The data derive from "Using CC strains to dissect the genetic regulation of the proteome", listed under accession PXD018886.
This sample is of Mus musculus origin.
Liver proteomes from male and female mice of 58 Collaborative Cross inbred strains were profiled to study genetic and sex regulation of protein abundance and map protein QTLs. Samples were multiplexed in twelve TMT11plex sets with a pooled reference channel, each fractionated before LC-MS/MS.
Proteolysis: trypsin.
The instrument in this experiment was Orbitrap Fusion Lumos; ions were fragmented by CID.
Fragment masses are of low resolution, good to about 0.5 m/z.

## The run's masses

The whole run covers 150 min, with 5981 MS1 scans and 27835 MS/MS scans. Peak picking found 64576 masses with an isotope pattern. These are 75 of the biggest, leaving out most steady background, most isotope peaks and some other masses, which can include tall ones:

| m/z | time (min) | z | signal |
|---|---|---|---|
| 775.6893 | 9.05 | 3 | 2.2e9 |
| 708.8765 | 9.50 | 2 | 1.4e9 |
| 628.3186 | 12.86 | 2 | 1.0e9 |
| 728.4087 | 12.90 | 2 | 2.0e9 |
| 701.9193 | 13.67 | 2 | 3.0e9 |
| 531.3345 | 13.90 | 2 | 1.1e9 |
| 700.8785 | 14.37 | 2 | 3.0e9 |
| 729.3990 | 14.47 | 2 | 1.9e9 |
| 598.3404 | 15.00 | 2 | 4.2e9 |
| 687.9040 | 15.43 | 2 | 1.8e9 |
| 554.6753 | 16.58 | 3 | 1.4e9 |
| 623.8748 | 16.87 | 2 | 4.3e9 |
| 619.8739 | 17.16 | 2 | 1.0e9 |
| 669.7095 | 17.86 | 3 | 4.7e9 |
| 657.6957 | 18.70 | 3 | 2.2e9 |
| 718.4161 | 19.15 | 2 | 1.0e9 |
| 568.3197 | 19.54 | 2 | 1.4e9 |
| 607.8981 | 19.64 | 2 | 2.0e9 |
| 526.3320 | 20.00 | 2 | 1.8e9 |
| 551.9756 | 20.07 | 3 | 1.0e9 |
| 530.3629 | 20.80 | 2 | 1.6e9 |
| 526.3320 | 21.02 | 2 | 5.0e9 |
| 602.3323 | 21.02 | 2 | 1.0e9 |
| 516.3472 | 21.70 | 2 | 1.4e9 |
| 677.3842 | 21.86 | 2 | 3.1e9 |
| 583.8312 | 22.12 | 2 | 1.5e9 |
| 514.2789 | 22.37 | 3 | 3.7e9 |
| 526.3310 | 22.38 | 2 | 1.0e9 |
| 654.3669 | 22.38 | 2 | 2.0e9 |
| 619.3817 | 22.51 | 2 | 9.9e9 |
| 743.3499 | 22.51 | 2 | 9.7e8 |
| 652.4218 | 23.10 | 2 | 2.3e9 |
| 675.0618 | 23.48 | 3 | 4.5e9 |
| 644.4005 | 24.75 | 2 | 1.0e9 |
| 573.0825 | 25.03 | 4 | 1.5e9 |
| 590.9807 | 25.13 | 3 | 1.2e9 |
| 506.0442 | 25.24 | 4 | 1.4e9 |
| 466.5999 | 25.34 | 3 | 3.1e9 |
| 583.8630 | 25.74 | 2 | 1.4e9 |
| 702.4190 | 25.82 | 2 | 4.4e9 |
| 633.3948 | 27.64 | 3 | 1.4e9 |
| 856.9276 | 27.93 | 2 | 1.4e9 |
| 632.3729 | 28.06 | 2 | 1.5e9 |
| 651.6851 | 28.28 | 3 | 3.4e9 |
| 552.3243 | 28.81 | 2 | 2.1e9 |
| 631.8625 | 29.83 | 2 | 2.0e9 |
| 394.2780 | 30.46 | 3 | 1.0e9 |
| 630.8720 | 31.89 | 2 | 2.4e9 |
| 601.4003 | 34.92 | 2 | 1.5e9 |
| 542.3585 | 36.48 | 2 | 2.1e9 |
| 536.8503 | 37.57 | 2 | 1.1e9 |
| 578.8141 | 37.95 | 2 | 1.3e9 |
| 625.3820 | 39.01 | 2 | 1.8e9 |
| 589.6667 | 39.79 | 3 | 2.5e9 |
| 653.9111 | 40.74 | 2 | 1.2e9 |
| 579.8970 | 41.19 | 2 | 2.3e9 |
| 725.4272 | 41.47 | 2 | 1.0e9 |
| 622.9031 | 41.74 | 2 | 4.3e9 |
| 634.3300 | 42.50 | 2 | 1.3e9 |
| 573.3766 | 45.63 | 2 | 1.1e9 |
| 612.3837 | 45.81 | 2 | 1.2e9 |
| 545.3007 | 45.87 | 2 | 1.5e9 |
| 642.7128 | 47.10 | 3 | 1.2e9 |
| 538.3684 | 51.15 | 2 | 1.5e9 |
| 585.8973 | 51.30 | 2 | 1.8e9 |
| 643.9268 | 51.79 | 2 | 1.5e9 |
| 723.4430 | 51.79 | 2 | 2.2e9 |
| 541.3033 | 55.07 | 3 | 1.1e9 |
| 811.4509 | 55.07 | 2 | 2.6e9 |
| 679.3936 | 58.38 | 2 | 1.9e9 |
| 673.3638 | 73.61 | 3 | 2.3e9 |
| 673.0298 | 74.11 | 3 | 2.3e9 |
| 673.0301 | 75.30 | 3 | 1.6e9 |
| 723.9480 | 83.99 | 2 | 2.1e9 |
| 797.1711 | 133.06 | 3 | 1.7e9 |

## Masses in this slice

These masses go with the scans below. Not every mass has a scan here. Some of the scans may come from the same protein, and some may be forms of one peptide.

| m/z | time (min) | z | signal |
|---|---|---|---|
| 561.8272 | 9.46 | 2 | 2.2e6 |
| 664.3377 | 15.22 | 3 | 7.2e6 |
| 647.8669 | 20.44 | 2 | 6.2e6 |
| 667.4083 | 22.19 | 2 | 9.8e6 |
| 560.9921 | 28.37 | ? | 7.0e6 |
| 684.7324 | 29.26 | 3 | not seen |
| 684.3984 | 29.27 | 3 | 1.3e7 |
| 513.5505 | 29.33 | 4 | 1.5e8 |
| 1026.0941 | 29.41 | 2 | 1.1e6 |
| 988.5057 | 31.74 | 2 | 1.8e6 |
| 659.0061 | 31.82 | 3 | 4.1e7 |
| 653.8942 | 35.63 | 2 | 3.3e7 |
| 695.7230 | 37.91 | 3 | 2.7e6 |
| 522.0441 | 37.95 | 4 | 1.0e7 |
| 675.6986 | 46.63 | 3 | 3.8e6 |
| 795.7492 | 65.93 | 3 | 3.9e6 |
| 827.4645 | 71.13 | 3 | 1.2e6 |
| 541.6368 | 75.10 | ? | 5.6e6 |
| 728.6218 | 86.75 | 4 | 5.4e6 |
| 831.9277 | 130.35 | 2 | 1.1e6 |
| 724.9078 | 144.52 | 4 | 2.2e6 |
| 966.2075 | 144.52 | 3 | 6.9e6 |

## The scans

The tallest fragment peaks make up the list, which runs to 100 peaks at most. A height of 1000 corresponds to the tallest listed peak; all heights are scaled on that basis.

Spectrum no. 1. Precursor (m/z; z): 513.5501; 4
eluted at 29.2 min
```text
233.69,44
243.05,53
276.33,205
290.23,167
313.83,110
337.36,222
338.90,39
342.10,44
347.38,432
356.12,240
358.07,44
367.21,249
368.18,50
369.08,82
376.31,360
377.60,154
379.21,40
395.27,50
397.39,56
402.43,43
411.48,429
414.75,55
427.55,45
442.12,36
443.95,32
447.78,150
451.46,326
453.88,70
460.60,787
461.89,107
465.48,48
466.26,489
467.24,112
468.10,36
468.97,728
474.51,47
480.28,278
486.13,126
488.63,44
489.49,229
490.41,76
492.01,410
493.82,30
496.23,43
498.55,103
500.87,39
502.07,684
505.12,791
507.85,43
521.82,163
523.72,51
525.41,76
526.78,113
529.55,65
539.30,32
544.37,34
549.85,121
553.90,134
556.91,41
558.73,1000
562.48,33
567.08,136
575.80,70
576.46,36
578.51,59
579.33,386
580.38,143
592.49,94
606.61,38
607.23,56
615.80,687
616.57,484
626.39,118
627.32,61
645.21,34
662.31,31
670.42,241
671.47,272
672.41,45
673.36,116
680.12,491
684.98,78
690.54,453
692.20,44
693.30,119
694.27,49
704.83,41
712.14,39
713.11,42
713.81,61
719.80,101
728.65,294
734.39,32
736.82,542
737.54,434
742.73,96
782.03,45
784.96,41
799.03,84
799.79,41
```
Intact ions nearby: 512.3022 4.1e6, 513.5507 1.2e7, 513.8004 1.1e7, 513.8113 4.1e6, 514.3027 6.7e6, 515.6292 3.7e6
Ions assigned: y7(2+) 558.73 | b6(2+) 468.97 | y8(2+) 615.80 | y6(2+) 502.07 | y10(2+) 736.82 | y9(2+) 680.12 | b2 466.26 | b4(2+) 347.38 | b5(2+) 411.48 | b3 579.33 | y1 376.31 | y5(2+) 451.46 | b1 367.21 | y2 489.49 | b3(2+) 290.23 | b3 isotope 580.38 | y3 626.39 | b2 isotope 467.24 | y3(2+) 313.83 | y2 isotope 490.41 | y3 isotope 627.32 | b1 isotope 368.18
Suggested sequence: (tmt)-HVLNQDLTFQHIK(tmt)
Chance of being right: 99%
Lower-ranked matches: none
Source protein: Lysophospholipase-like protein 1 (Lyplal1, Q3UFF7)

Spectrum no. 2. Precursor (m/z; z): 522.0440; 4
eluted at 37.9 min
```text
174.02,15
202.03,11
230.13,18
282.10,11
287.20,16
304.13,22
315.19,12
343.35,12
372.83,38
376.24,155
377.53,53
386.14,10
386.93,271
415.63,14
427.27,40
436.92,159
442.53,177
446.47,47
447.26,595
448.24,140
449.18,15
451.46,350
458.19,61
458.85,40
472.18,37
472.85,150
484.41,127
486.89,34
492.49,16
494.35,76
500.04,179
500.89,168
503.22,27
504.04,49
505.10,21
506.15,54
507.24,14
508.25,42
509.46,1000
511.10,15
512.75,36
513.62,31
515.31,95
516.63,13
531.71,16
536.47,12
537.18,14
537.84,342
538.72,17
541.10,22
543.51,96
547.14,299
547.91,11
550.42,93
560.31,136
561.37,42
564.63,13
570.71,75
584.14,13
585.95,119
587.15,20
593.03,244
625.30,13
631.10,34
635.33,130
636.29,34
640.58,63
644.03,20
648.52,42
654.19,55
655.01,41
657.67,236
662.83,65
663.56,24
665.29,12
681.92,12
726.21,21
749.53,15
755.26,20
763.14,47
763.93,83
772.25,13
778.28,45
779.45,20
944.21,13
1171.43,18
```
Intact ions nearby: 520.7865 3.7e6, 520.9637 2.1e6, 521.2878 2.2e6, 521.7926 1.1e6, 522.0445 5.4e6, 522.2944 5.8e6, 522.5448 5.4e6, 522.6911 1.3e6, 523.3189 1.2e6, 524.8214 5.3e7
Ions assigned: b10(3+) 509.46 | y2 447.26 | b5(2+) 451.46 | b11(3+) 547.14 | b4(2+) 386.93 | y8(2+) 593.03 | y9(2+) 657.67 | b9(3+) 436.92 | y1 376.24 | y2 isotope 448.24 | y3 560.31 | b3 635.33 | y10(3+) 484.41 | b8(2+) 585.95 | y7(2+) 543.51 | b7(2+) 550.42 | y5(2+) 458.19 | b2 506.15 | y4 778.28 | y3 isotope 561.37 | b3 isotope 636.29 | y10(2+) 726.21 | y4 isotope 779.45 | b2 isotope 507.24
Suggested sequence: (tmt)-LYEHEVVAHW(diox)IAK(tmt)
Chance of being right: 90%
Lower-ranked matches: none
Source protein: Acyl-CoA dehydrogenase family member 11 (Acad11, Q80XL6)

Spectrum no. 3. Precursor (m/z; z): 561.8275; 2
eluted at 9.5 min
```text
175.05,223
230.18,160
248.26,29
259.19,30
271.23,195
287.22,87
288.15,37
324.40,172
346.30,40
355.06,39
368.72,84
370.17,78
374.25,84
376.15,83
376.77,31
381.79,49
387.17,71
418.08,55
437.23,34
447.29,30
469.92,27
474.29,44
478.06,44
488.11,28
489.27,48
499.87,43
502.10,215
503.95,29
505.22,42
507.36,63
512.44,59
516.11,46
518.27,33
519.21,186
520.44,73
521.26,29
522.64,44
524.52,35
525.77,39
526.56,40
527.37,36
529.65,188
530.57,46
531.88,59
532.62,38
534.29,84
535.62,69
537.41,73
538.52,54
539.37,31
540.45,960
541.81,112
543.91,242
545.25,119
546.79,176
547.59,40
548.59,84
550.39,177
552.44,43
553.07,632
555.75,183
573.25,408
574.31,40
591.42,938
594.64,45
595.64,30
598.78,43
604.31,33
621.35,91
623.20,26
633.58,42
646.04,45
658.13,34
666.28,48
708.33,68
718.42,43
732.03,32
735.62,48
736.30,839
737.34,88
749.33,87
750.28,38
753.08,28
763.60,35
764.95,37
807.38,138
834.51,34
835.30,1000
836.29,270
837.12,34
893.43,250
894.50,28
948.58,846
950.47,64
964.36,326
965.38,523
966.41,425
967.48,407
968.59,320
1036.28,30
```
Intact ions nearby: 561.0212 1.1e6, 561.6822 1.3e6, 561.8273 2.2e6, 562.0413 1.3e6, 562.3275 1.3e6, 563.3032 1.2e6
Ions assigned: b6 835.30 | b7 948.58 | b5 736.30 | p-18(2+) 553.07 | b4 573.25 | y1 175.05 | b3 502.10 | y2-17 271.23 | y4 550.39 | a6 807.38 | a4 545.25 | y5 621.35 | b5 isotope 737.34 | y6 749.33 | b1 287.22 | b2 374.25 | y3-17 370.17 | y3 387.17 | a3 474.29 | b4 isotope 574.31 | a2 346.30 | y6 isotope 750.28 | y5-17 604.31 | a1 259.19
Suggested sequence: (tmt)-GSQAYVLR
Chance of being right: 99%
Lower-ranked matches: none
Source protein: Acyl-CoA dehydrogenase family member 11 (Acad11, Q80XL6)

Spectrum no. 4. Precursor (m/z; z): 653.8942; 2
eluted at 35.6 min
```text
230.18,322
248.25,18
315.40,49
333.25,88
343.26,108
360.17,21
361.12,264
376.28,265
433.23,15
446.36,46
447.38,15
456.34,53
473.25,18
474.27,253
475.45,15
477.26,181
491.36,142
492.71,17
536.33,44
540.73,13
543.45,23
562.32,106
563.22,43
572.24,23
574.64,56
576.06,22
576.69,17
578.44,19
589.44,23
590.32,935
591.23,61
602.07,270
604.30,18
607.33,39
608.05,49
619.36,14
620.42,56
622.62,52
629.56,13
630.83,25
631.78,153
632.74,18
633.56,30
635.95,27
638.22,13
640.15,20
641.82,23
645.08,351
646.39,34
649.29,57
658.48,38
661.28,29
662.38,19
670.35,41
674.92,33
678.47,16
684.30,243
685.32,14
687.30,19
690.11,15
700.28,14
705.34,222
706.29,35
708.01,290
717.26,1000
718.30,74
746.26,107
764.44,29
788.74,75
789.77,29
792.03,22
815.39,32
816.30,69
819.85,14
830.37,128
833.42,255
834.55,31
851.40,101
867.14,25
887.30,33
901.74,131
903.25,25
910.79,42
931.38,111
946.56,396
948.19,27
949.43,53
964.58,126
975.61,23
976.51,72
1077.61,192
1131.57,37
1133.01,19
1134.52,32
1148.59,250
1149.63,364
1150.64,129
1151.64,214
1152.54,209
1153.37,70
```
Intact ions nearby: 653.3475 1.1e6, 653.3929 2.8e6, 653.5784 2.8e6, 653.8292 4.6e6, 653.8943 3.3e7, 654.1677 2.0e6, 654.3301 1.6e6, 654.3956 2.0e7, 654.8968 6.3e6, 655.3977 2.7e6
Ions assigned: b4 717.26 | y3 590.32 | y6 946.56 | p-18(2+) 645.08 | y1 376.28 | b1 361.12 | y5 833.42 | b2 474.27 | y4 705.34 | y2 477.26 | b5 830.37 | b6 931.38 | a1 333.25 | b4 isotope 718.30 | y5-17 816.30 | y3 isotope 591.23 | b2-18 456.34 | a2 446.36 | y4 isotope 706.29 | y5-18 815.39 | y5 isotope 834.55 | y3-18 572.24 | b2 isotope 475.45
Suggested sequence: (tmt)-MLQDLTK(tmt)
Chance of being right: 99%
Lower-ranked matches: none
Source protein: Glutamine-dependent NAD(+) synthetase (Nadsyn1, Q711T7)

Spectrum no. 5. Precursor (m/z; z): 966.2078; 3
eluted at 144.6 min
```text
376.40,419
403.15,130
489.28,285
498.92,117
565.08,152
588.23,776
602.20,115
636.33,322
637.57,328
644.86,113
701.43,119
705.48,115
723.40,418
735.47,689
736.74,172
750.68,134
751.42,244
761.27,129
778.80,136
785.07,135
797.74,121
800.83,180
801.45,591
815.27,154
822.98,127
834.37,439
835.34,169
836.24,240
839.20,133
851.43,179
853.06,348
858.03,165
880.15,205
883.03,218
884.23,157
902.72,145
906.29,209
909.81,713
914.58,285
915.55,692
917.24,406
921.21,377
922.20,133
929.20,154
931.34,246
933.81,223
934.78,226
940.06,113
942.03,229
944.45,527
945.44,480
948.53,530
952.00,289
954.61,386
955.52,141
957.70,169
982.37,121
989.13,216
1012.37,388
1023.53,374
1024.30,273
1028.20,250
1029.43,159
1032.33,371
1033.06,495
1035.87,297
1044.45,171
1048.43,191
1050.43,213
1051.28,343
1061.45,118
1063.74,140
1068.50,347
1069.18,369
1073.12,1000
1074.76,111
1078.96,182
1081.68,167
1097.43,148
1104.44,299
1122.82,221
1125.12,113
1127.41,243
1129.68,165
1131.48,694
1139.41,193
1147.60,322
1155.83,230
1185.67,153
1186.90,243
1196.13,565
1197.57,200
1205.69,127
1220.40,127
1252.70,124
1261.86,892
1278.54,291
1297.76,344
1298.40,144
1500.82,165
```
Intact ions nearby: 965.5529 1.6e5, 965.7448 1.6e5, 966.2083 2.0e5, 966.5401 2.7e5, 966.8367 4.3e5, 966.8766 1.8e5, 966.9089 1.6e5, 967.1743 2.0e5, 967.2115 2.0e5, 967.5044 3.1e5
Ions assigned: b20(2+) 1131.48 | b6 834.37 | y1 376.40 | y4 723.40 | b18(2+) 1023.53 | y17(2+) 1032.33 | b9 1147.60 | y3 636.33 | y9 1278.54 | y2 489.28 | b8 1050.43 | y20(2+) 1197.57 | y5 851.43 | b6 isotope 835.34
Suggested sequence: (tmt)-TATALFESPLSATVQDALQSFLK(tmt)
Chance of being right: 99%
Lower-ranked matches: none
Source protein: Regulator of microtubule dynamics protein 3 (Rmdn3, Q3UJU9)

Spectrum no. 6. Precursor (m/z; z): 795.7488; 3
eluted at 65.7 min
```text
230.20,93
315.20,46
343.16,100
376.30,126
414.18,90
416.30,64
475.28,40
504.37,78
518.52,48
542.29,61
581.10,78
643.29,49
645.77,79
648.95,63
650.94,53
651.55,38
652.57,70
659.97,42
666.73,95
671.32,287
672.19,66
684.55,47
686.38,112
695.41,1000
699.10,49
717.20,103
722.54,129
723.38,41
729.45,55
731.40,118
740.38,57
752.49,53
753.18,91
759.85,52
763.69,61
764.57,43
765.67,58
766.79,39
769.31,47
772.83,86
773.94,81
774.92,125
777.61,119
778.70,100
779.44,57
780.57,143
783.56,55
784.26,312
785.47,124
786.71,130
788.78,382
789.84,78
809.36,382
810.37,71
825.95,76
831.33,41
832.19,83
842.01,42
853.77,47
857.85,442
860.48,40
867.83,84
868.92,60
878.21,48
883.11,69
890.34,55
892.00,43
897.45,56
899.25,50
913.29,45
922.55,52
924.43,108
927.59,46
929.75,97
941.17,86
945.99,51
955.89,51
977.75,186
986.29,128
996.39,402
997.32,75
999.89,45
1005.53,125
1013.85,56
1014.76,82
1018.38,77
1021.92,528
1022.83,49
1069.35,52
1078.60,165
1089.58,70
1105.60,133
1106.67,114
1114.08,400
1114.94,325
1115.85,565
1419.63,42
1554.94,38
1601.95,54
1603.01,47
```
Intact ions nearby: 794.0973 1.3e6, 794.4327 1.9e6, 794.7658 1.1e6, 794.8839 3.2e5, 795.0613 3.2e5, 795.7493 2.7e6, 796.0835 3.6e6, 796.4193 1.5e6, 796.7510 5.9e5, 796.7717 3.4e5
Ions assigned: no assignments
Suggested sequence: no confident match

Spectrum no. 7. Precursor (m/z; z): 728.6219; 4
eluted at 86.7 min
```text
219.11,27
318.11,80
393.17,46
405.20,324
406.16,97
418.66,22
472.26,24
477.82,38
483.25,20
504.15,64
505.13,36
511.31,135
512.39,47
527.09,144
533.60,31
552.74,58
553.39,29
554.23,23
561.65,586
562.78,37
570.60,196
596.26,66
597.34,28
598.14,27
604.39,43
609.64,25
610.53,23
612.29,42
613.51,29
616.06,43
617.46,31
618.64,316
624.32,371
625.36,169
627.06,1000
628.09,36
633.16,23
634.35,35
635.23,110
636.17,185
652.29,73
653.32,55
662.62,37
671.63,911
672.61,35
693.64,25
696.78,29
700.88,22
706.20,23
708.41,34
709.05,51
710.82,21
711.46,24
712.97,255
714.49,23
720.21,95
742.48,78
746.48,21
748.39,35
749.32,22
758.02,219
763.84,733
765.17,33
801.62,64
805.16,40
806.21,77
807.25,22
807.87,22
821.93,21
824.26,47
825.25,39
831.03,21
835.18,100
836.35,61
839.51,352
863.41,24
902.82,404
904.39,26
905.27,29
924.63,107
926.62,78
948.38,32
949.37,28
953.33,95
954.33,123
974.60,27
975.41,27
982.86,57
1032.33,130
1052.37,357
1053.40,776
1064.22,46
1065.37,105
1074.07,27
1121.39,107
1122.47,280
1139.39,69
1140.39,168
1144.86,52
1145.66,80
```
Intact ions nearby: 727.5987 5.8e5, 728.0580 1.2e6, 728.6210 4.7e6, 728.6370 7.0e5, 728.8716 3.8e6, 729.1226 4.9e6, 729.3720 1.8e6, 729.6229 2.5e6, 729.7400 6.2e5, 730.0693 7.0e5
Ions assigned: b9(2+) 561.65 | b4 624.32 | b10(2+) 618.64 | b9 1122.47 | b4 isotope 625.36 | b3 511.31 | y4 635.23 | b8 1065.37 | y6 835.18 | y4(2+) 318.11 | y6 isotope 836.35 | b3 isotope 512.39 | y5 748.39 | y7 948.38 | y3 472.26
Suggested sequence: (tmt)-GSHIPENTGIPLM(ox)EELISIYC(cam)HR
Chance of being right: 99%
Lower-ranked matches: none
Source protein: Acyl-CoA dehydrogenase family member 11 (Acad11, Q80XL6)

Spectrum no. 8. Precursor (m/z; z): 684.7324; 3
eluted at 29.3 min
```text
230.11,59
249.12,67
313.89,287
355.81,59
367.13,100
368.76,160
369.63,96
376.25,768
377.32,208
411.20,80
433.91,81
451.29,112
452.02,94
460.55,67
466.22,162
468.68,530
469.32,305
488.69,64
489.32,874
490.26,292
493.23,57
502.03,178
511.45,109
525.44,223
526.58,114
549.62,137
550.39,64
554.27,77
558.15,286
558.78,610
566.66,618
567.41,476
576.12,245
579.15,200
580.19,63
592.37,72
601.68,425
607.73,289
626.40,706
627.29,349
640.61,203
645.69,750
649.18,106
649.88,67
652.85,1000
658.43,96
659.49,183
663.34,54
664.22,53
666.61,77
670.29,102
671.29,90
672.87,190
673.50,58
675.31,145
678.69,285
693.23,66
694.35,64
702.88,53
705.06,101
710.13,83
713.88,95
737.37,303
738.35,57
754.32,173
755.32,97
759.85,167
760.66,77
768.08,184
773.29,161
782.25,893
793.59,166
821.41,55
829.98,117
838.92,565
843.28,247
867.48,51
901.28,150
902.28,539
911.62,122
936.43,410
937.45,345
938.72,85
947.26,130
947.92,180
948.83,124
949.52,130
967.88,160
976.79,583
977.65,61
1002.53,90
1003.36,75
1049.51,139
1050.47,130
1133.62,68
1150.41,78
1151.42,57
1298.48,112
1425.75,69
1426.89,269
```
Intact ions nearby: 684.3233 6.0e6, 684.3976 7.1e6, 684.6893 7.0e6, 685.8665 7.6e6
Ions assigned: b11(2+) 782.25 | y2 489.32 | y1 376.25 | y3 626.40 | y7(2+) 558.78 | b12(2+) 838.92 | b6(2+) 468.68 | b6 936.43 | y3 isotope 627.29 | y10(2+) 737.37 | y2 isotope 490.26 | y3(2+) 313.89 | p-18(3+) 678.69 | y12(2+) 843.28 | b8(2+) 576.12 | b7(2+) 525.44 | y1 isotope 377.32 | y6(2+) 502.03 | y4 754.32 | y11(2+) 793.59 | b2 466.22 | y5 901.28 | b4-18 675.31 | b7 1049.51 | y5(2+) 451.29 | b1 367.13 | y4 isotope 755.32 | b10(2+) 713.88 | y6 1002.53 | b5(2+) or y8(3+) 411.20 | b10 1425.75 | b8-17 1133.62 | b4 693.23 | b5 821.41
Suggested sequence: (tmt)-HVLNQDLTFQHIK(tmt) selected as M+1
Chance of being right: 98%
Lower-ranked matches: none
Source protein: Lysophospholipase-like protein 1 (Lyplal1, Q3UFF7)

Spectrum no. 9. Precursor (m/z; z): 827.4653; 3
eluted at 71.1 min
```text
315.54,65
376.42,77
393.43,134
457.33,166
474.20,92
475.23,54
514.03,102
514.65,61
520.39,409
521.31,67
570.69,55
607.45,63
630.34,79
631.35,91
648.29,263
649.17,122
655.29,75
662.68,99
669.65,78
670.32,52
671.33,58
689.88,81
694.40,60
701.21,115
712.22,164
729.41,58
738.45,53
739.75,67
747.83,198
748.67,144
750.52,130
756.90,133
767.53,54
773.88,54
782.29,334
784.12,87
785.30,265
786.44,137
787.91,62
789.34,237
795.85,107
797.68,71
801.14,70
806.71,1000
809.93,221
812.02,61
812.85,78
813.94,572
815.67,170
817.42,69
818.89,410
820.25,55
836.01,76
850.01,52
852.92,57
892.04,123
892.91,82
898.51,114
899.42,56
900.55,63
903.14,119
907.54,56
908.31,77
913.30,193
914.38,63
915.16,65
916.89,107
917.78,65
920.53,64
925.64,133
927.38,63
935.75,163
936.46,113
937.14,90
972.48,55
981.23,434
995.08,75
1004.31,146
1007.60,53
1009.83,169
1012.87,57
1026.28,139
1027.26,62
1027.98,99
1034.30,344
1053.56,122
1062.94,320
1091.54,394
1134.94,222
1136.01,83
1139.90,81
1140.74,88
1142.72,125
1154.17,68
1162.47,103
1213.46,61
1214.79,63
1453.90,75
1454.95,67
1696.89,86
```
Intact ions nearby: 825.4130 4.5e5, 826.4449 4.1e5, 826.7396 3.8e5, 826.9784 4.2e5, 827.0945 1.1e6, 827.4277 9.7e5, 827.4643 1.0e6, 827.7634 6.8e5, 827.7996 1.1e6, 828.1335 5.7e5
Ions assigned: b15(2+) 981.23 | y3 520.39 | y5 785.30 | y4 648.29 | b6 913.30 | b16(2+) 1009.83 | b6(2+) 457.33 | y16(2+) 1004.31 | y5 isotope 786.44 | y5(2+) 393.43 | y8 1142.72 | y4 isotope 649.17 | b4 701.21 | y6 898.51 | b14(2+) 916.89 | b2 474.20 | y12(2+) 784.12 | y4-18 630.34 | y3 isotope 521.31 | y9(2+) 607.45 | b6 isotope 914.38 | y9 1213.46 | y10(2+) 671.33 | y6 isotope 899.42
Suggested sequence: (tmt)-EDVQLVLLQADELHQGSK(tmt)
Chance of being right: 99%
Lower-ranked matches: none
Source protein: Regulator of microtubule dynamics protein 3 (Rmdn3, Q3UJU9)

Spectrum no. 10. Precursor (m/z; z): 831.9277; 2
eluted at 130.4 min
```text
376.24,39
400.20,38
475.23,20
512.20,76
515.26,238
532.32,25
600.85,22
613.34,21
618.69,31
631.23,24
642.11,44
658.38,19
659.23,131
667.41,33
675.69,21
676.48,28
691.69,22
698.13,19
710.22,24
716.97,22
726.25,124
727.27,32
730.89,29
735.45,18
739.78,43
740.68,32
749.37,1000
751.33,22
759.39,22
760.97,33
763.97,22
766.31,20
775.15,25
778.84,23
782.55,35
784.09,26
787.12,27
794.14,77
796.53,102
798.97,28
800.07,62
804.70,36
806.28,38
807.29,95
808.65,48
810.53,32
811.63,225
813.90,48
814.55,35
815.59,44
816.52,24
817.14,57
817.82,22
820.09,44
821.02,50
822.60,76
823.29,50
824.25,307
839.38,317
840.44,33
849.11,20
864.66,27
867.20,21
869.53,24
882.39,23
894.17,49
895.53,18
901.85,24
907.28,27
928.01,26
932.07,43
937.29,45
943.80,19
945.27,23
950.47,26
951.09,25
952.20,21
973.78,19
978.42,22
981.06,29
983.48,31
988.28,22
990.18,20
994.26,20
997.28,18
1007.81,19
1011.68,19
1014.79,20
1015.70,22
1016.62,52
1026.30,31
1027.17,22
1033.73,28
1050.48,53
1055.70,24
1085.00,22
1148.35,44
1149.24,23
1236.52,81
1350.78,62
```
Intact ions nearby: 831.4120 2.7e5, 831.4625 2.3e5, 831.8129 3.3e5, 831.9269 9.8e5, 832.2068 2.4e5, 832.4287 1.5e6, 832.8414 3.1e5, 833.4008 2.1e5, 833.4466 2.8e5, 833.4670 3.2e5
Ions assigned: b6 839.38 | y6 824.25 | b3 515.26 | b5 726.25 | y6-17 807.29 | b9 1236.52 | b8 1050.48 | y7 937.29 | y9 1148.35 | b2 400.20 | b6 isotope 840.44 | y5-17 710.22 | y9 isotope 1149.24
Suggested sequence: (tmt)-GIDPNLPNWNFF
Chance of being right: 99%
Lower-ranked matches: none
Source protein: Acyl-CoA dehydrogenase family member 11 (Acad11, Q80XL6)

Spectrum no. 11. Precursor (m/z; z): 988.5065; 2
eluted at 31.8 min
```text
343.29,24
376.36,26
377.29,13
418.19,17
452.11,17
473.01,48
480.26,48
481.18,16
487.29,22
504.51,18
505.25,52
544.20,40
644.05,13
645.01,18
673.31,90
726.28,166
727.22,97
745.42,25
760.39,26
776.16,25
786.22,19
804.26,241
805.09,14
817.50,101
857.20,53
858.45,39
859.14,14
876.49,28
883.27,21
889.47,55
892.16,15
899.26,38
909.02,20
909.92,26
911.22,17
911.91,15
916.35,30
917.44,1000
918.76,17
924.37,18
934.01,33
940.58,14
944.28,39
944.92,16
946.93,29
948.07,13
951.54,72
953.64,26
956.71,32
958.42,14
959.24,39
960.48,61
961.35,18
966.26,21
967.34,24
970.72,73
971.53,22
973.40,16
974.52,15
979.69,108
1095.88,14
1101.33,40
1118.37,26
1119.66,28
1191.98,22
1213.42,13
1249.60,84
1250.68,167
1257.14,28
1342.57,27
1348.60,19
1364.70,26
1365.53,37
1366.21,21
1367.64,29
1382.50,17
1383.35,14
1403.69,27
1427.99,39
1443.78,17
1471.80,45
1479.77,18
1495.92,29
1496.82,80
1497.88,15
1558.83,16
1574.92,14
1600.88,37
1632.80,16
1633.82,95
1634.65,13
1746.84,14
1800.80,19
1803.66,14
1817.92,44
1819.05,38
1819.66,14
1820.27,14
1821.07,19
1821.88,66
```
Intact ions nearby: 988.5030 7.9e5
Ions assigned: y8 1250.68 | b4 726.28 | p-18(2+) 979.69 | y11(2+) 817.50 | b4 isotope 727.22 | y11 1633.82 | y10 1496.82 | y2 505.25 | b2 480.26 | b10 1471.80 | b11 1600.88 | y9 1365.53 | y5 876.49 | y7 1119.66 | b9 1342.57 | y1 376.36 | y4-18 745.42 | b1 343.29 | b2 isotope 481.18 | y10 isotope 1497.88 | y11 isotope 1634.65
Suggested sequence: (tmt)-LHMDMENLQ(deam)EEK(tmt)
Chance of being right: 75%
Lower-ranked matches: (tmt)-LHMDMEN(deam)LQEEK(tmt) [10%]; other [15%]
Source protein: Sarcolemmal membrane-associated protein (Slmap, D3Z7V3)

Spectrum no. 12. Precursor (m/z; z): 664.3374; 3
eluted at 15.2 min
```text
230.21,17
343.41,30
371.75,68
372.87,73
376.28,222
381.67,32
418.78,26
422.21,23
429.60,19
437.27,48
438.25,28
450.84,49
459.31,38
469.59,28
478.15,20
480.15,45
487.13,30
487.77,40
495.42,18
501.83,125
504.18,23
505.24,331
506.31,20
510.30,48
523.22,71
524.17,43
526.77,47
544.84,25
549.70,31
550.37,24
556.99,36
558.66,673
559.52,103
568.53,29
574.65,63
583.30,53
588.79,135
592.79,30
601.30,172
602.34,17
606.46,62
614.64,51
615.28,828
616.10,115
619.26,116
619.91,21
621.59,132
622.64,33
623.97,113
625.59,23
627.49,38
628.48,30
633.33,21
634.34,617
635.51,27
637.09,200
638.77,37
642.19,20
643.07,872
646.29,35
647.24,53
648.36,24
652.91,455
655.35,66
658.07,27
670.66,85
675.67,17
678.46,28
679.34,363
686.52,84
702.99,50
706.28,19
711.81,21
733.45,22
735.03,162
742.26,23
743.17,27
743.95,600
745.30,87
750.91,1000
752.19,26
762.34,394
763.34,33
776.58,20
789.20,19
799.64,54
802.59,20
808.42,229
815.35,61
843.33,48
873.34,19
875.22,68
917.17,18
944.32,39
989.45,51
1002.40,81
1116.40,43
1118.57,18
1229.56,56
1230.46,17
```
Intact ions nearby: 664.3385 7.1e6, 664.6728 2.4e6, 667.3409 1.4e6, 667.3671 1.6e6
Ions assigned: b8(2+) 615.28 | b7(2+) 558.66 | y3 634.34 | b10(2+) 743.95 | y4 762.34 | b9(2+) 679.34 | y2 505.24 | b11(2+) 808.42 | y1 376.28 | b10-18(2+) 735.03 | b6(2+) 501.83 | y4-17 745.30 | b9-18(2+) or b9-17(2+) 670.66 | b6 1002.40 | b8 1229.56 | y6 989.45 | b2 480.15 | b7 1116.40 | y4 isotope 763.34 | y3 isotope 635.51 | b4 742.26 | y2 isotope 506.31 | b5 873.34 | y7 1118.57 | b8 isotope 1230.46
Suggested sequence: (tmt)-LHM(ox)DMENLQEEK(tmt)
Chance of being right: 95%
Lower-ranked matches: (tmt)-LHMDM(ox)ENLQEEK(tmt) [5%]
Source protein: Sarcolemmal membrane-associated protein (Slmap, D3Z7V3)

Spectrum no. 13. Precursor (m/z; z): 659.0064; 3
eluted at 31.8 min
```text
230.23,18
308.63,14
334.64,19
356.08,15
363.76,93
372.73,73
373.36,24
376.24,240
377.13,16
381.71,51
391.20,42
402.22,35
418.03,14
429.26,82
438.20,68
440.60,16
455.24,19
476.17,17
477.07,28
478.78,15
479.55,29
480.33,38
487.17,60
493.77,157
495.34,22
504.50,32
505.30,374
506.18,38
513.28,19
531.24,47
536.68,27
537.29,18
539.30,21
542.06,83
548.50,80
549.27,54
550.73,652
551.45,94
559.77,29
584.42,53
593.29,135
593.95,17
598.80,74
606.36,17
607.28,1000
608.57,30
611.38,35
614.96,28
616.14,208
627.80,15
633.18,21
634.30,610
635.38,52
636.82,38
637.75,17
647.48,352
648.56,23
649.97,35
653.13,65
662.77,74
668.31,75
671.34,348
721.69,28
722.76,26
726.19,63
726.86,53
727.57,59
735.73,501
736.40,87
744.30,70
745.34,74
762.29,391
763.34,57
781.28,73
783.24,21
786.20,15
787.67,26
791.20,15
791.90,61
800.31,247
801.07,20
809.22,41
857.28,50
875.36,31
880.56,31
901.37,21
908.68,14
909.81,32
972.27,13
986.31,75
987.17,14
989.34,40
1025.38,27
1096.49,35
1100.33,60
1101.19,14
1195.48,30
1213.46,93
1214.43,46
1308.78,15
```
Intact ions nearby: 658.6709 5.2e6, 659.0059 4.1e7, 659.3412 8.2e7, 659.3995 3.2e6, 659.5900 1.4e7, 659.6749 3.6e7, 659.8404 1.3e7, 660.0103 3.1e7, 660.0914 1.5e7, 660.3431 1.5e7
Relative to scan 12, this peptide measures about 15.99 Da lighter. The peaks in common include that scan's b2, y1, y2, y3 and y4. Shifted by that mass, divided by the ion's charge: that scan's b5 to 857.28, b6 to 986.31, b6(2+) to 493.77, b7 to 1100.33, b7(2+) to 550.73.
Ions assigned: b8(2+) 607.28 | b7(2+) 550.73 | y3 634.30 | b10(2+) 735.73 | y4 762.29 | y2 505.30 | b9(2+) 671.34 | b11(2+) 800.31 | y1 376.24 | y8-18(2+) or y3-18 616.14 | b6(2+) 493.77 | b3-18 593.29 | b8 1213.46 | b4(2+) 363.76 | b7-18(2+) or b7-17(2+) 542.06 | b5(2+) 429.26 | b6 986.31 | y4-17 745.34 | y4-18 744.30 | y5(2+) 438.20 | b7 1100.33 | y4 isotope 763.34 | y3 isotope 635.38 | b5 857.28 | b8 isotope 1214.43 | b2 480.33 | y2 isotope 506.18 | b3 611.38 | y5 875.36 | b8-18 1195.48 | y7(2+) 559.77 | y6(2+) 495.34 | y1 isotope 377.13 | b6 isotope 987.17 | b7 isotope 1101.19
Suggested sequence: (tmt)-LHMDMENLQEEK(tmt)
Chance of being right: 99%
Lower-ranked matches: none
Source protein: Sarcolemmal membrane-associated protein (Slmap, D3Z7V3)

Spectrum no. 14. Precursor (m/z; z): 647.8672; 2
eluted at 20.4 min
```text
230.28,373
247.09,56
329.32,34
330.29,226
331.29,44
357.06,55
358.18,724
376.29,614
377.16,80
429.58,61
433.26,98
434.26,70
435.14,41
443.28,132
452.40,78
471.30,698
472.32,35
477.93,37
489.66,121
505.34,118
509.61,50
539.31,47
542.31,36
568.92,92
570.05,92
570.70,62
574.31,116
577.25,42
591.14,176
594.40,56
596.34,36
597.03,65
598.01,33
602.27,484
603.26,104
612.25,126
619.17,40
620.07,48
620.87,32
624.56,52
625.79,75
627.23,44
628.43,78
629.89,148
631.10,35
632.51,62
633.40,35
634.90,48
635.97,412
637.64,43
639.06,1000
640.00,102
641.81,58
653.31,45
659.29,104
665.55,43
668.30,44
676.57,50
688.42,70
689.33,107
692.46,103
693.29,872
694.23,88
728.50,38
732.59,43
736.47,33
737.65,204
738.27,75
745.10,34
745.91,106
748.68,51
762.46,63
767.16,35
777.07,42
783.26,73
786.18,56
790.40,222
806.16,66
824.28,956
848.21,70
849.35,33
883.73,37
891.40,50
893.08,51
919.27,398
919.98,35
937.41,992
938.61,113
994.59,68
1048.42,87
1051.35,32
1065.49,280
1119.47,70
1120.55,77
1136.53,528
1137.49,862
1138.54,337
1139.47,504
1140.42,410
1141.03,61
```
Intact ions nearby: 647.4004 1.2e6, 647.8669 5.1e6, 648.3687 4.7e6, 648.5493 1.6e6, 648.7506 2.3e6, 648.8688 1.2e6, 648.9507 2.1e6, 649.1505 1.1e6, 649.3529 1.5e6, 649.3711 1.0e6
Ions assigned: p-18(2+) 639.06 | y6 937.41 | y5 824.28 | y4 693.29 | b1 358.18 | b2 471.30 | y1 376.29 | b3 602.27 | b6 919.27 | a1 330.29 | b5 790.40 | a2 443.28 | y2 505.34 | a3 574.31 | b4 659.29 | b3 isotope 603.26 | y4 isotope 694.23 | y1 isotope 377.16 | b2 isotope 472.32
Suggested sequence: (tmt)-QLMGMEK(tmt)
Chance of being right: 99%
Lower-ranked matches: none
Source protein: Transcription factor A, mitochondrial (Tfam, P40630)

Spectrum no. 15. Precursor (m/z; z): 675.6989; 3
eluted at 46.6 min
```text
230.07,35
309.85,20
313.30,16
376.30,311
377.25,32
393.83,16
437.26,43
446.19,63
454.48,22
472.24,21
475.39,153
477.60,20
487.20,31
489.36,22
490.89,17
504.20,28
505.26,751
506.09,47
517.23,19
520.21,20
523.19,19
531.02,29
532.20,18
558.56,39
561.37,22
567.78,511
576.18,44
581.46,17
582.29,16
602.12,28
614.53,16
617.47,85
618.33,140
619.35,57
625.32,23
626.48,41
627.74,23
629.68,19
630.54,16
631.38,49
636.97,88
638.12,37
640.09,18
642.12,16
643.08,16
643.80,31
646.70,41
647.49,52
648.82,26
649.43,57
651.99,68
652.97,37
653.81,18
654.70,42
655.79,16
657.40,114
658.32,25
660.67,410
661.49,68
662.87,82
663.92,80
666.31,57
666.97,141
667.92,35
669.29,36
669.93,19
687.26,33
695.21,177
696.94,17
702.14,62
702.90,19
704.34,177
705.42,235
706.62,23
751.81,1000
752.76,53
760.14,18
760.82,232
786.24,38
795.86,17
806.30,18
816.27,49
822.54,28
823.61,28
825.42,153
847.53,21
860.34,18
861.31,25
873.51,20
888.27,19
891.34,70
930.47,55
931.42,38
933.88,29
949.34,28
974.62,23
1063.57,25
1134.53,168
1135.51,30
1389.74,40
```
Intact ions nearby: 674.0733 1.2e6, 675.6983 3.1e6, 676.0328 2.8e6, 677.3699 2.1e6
Ions assigned: b12-18(2+) 751.81 | y2 505.26 | b9(2+) 567.78 | b10(2+) 660.67 | y1 376.30 | y4 705.42 | b12(2+) 760.82 | b11-18(2+) 695.21 | b11(2+) 704.34 | b9 1134.53 | b7(2+) 475.39 | b13(2+) 825.42 | y3 618.33 | y5(2+) 446.19 | y3 isotope 619.35 | y2 isotope 506.09 | y1 isotope 377.25 | b9 isotope 1135.51 | b8 1063.57 | b4-17 625.32
Suggested sequence: (tmt)-LNNAGSYNAWSIEK(tmt)
Chance of being right: 99%
Lower-ranked matches: none
Source protein: Coagulation factor V (F5, O88783)

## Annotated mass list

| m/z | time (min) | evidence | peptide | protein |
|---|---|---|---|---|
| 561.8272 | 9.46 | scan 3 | (tmt)-GSQAYVLR | Acad11 |
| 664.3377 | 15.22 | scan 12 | (tmt)-LHM(ox)DMENLQEEK(tmt) (site uncertain) | Slmap |
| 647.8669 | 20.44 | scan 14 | (tmt)-QLMGMEK(tmt) | Tfam |
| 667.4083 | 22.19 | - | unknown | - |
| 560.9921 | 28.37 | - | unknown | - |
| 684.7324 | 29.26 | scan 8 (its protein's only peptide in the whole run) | (tmt)-HVLNQDLTFQHIK(tmt) selected as M+1 | Lyplal1 (rests on one peptide) |
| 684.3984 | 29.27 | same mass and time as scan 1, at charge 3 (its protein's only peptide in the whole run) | (tmt)-HVLNQDLTFQHIK(tmt) | Lyplal1 (rests on one peptide) |
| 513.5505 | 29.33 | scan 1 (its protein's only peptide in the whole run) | (tmt)-HVLNQDLTFQHIK(tmt) | Lyplal1 (rests on one peptide) |
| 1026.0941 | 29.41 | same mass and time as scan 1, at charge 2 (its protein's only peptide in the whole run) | (tmt)-HVLNQDLTFQHIK(tmt) | Lyplal1 (rests on one peptide) |
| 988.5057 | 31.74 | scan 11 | (tmt)-LHMDMENLQ(deam)EEK(tmt) (uncertain) | Slmap |
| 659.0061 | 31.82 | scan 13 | (tmt)-LHMDMENLQEEK(tmt) | Slmap |
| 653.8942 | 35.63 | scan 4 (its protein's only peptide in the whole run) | (tmt)-MLQDLTK(tmt) | Nadsyn1 (rests on one peptide) |
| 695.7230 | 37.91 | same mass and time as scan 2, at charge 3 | (tmt)-LYEHEVVAHW(diox)IAK(tmt) | Acad11 |
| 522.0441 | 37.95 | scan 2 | (tmt)-LYEHEVVAHW(diox)IAK(tmt) | Acad11 |
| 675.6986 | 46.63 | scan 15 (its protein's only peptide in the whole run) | (tmt)-LNNAGSYNAWSIEK(tmt) | F5 (rests on one peptide) |
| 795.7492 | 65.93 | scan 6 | unknown | - |
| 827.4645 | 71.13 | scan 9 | (tmt)-EDVQLVLLQADELHQGSK(tmt) | Rmdn3 |
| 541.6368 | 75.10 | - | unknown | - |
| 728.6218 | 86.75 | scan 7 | (tmt)-GSHIPENTGIPLM(ox)EELISIYC(cam)HR | Acad11 |
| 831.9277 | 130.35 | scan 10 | (tmt)-GIDPNLPNWNFF | Acad11 |
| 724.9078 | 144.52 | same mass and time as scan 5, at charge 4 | (tmt)-TATALFESPLSATVQDALQSFLK(tmt) | Rmdn3 |
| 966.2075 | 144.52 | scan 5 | (tmt)-TATALFESPLSATVQDALQSFLK(tmt) | Rmdn3 |

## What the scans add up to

- Scans 2, 3, 7 and 10: 4 peptides of Acyl-CoA dehydrogenase family member 11 (Acad11, Q80XL6). These scans cover residues 61-68, 272-294, 296-307 and 663-675 of its 779 residues.
- Scans 5 and 9: 2 peptides of Regulator of microtubule dynamics protein 3 (Rmdn3, Q3UJU9). These scans cover residues 237-254 and 387-409 of its 470 residues.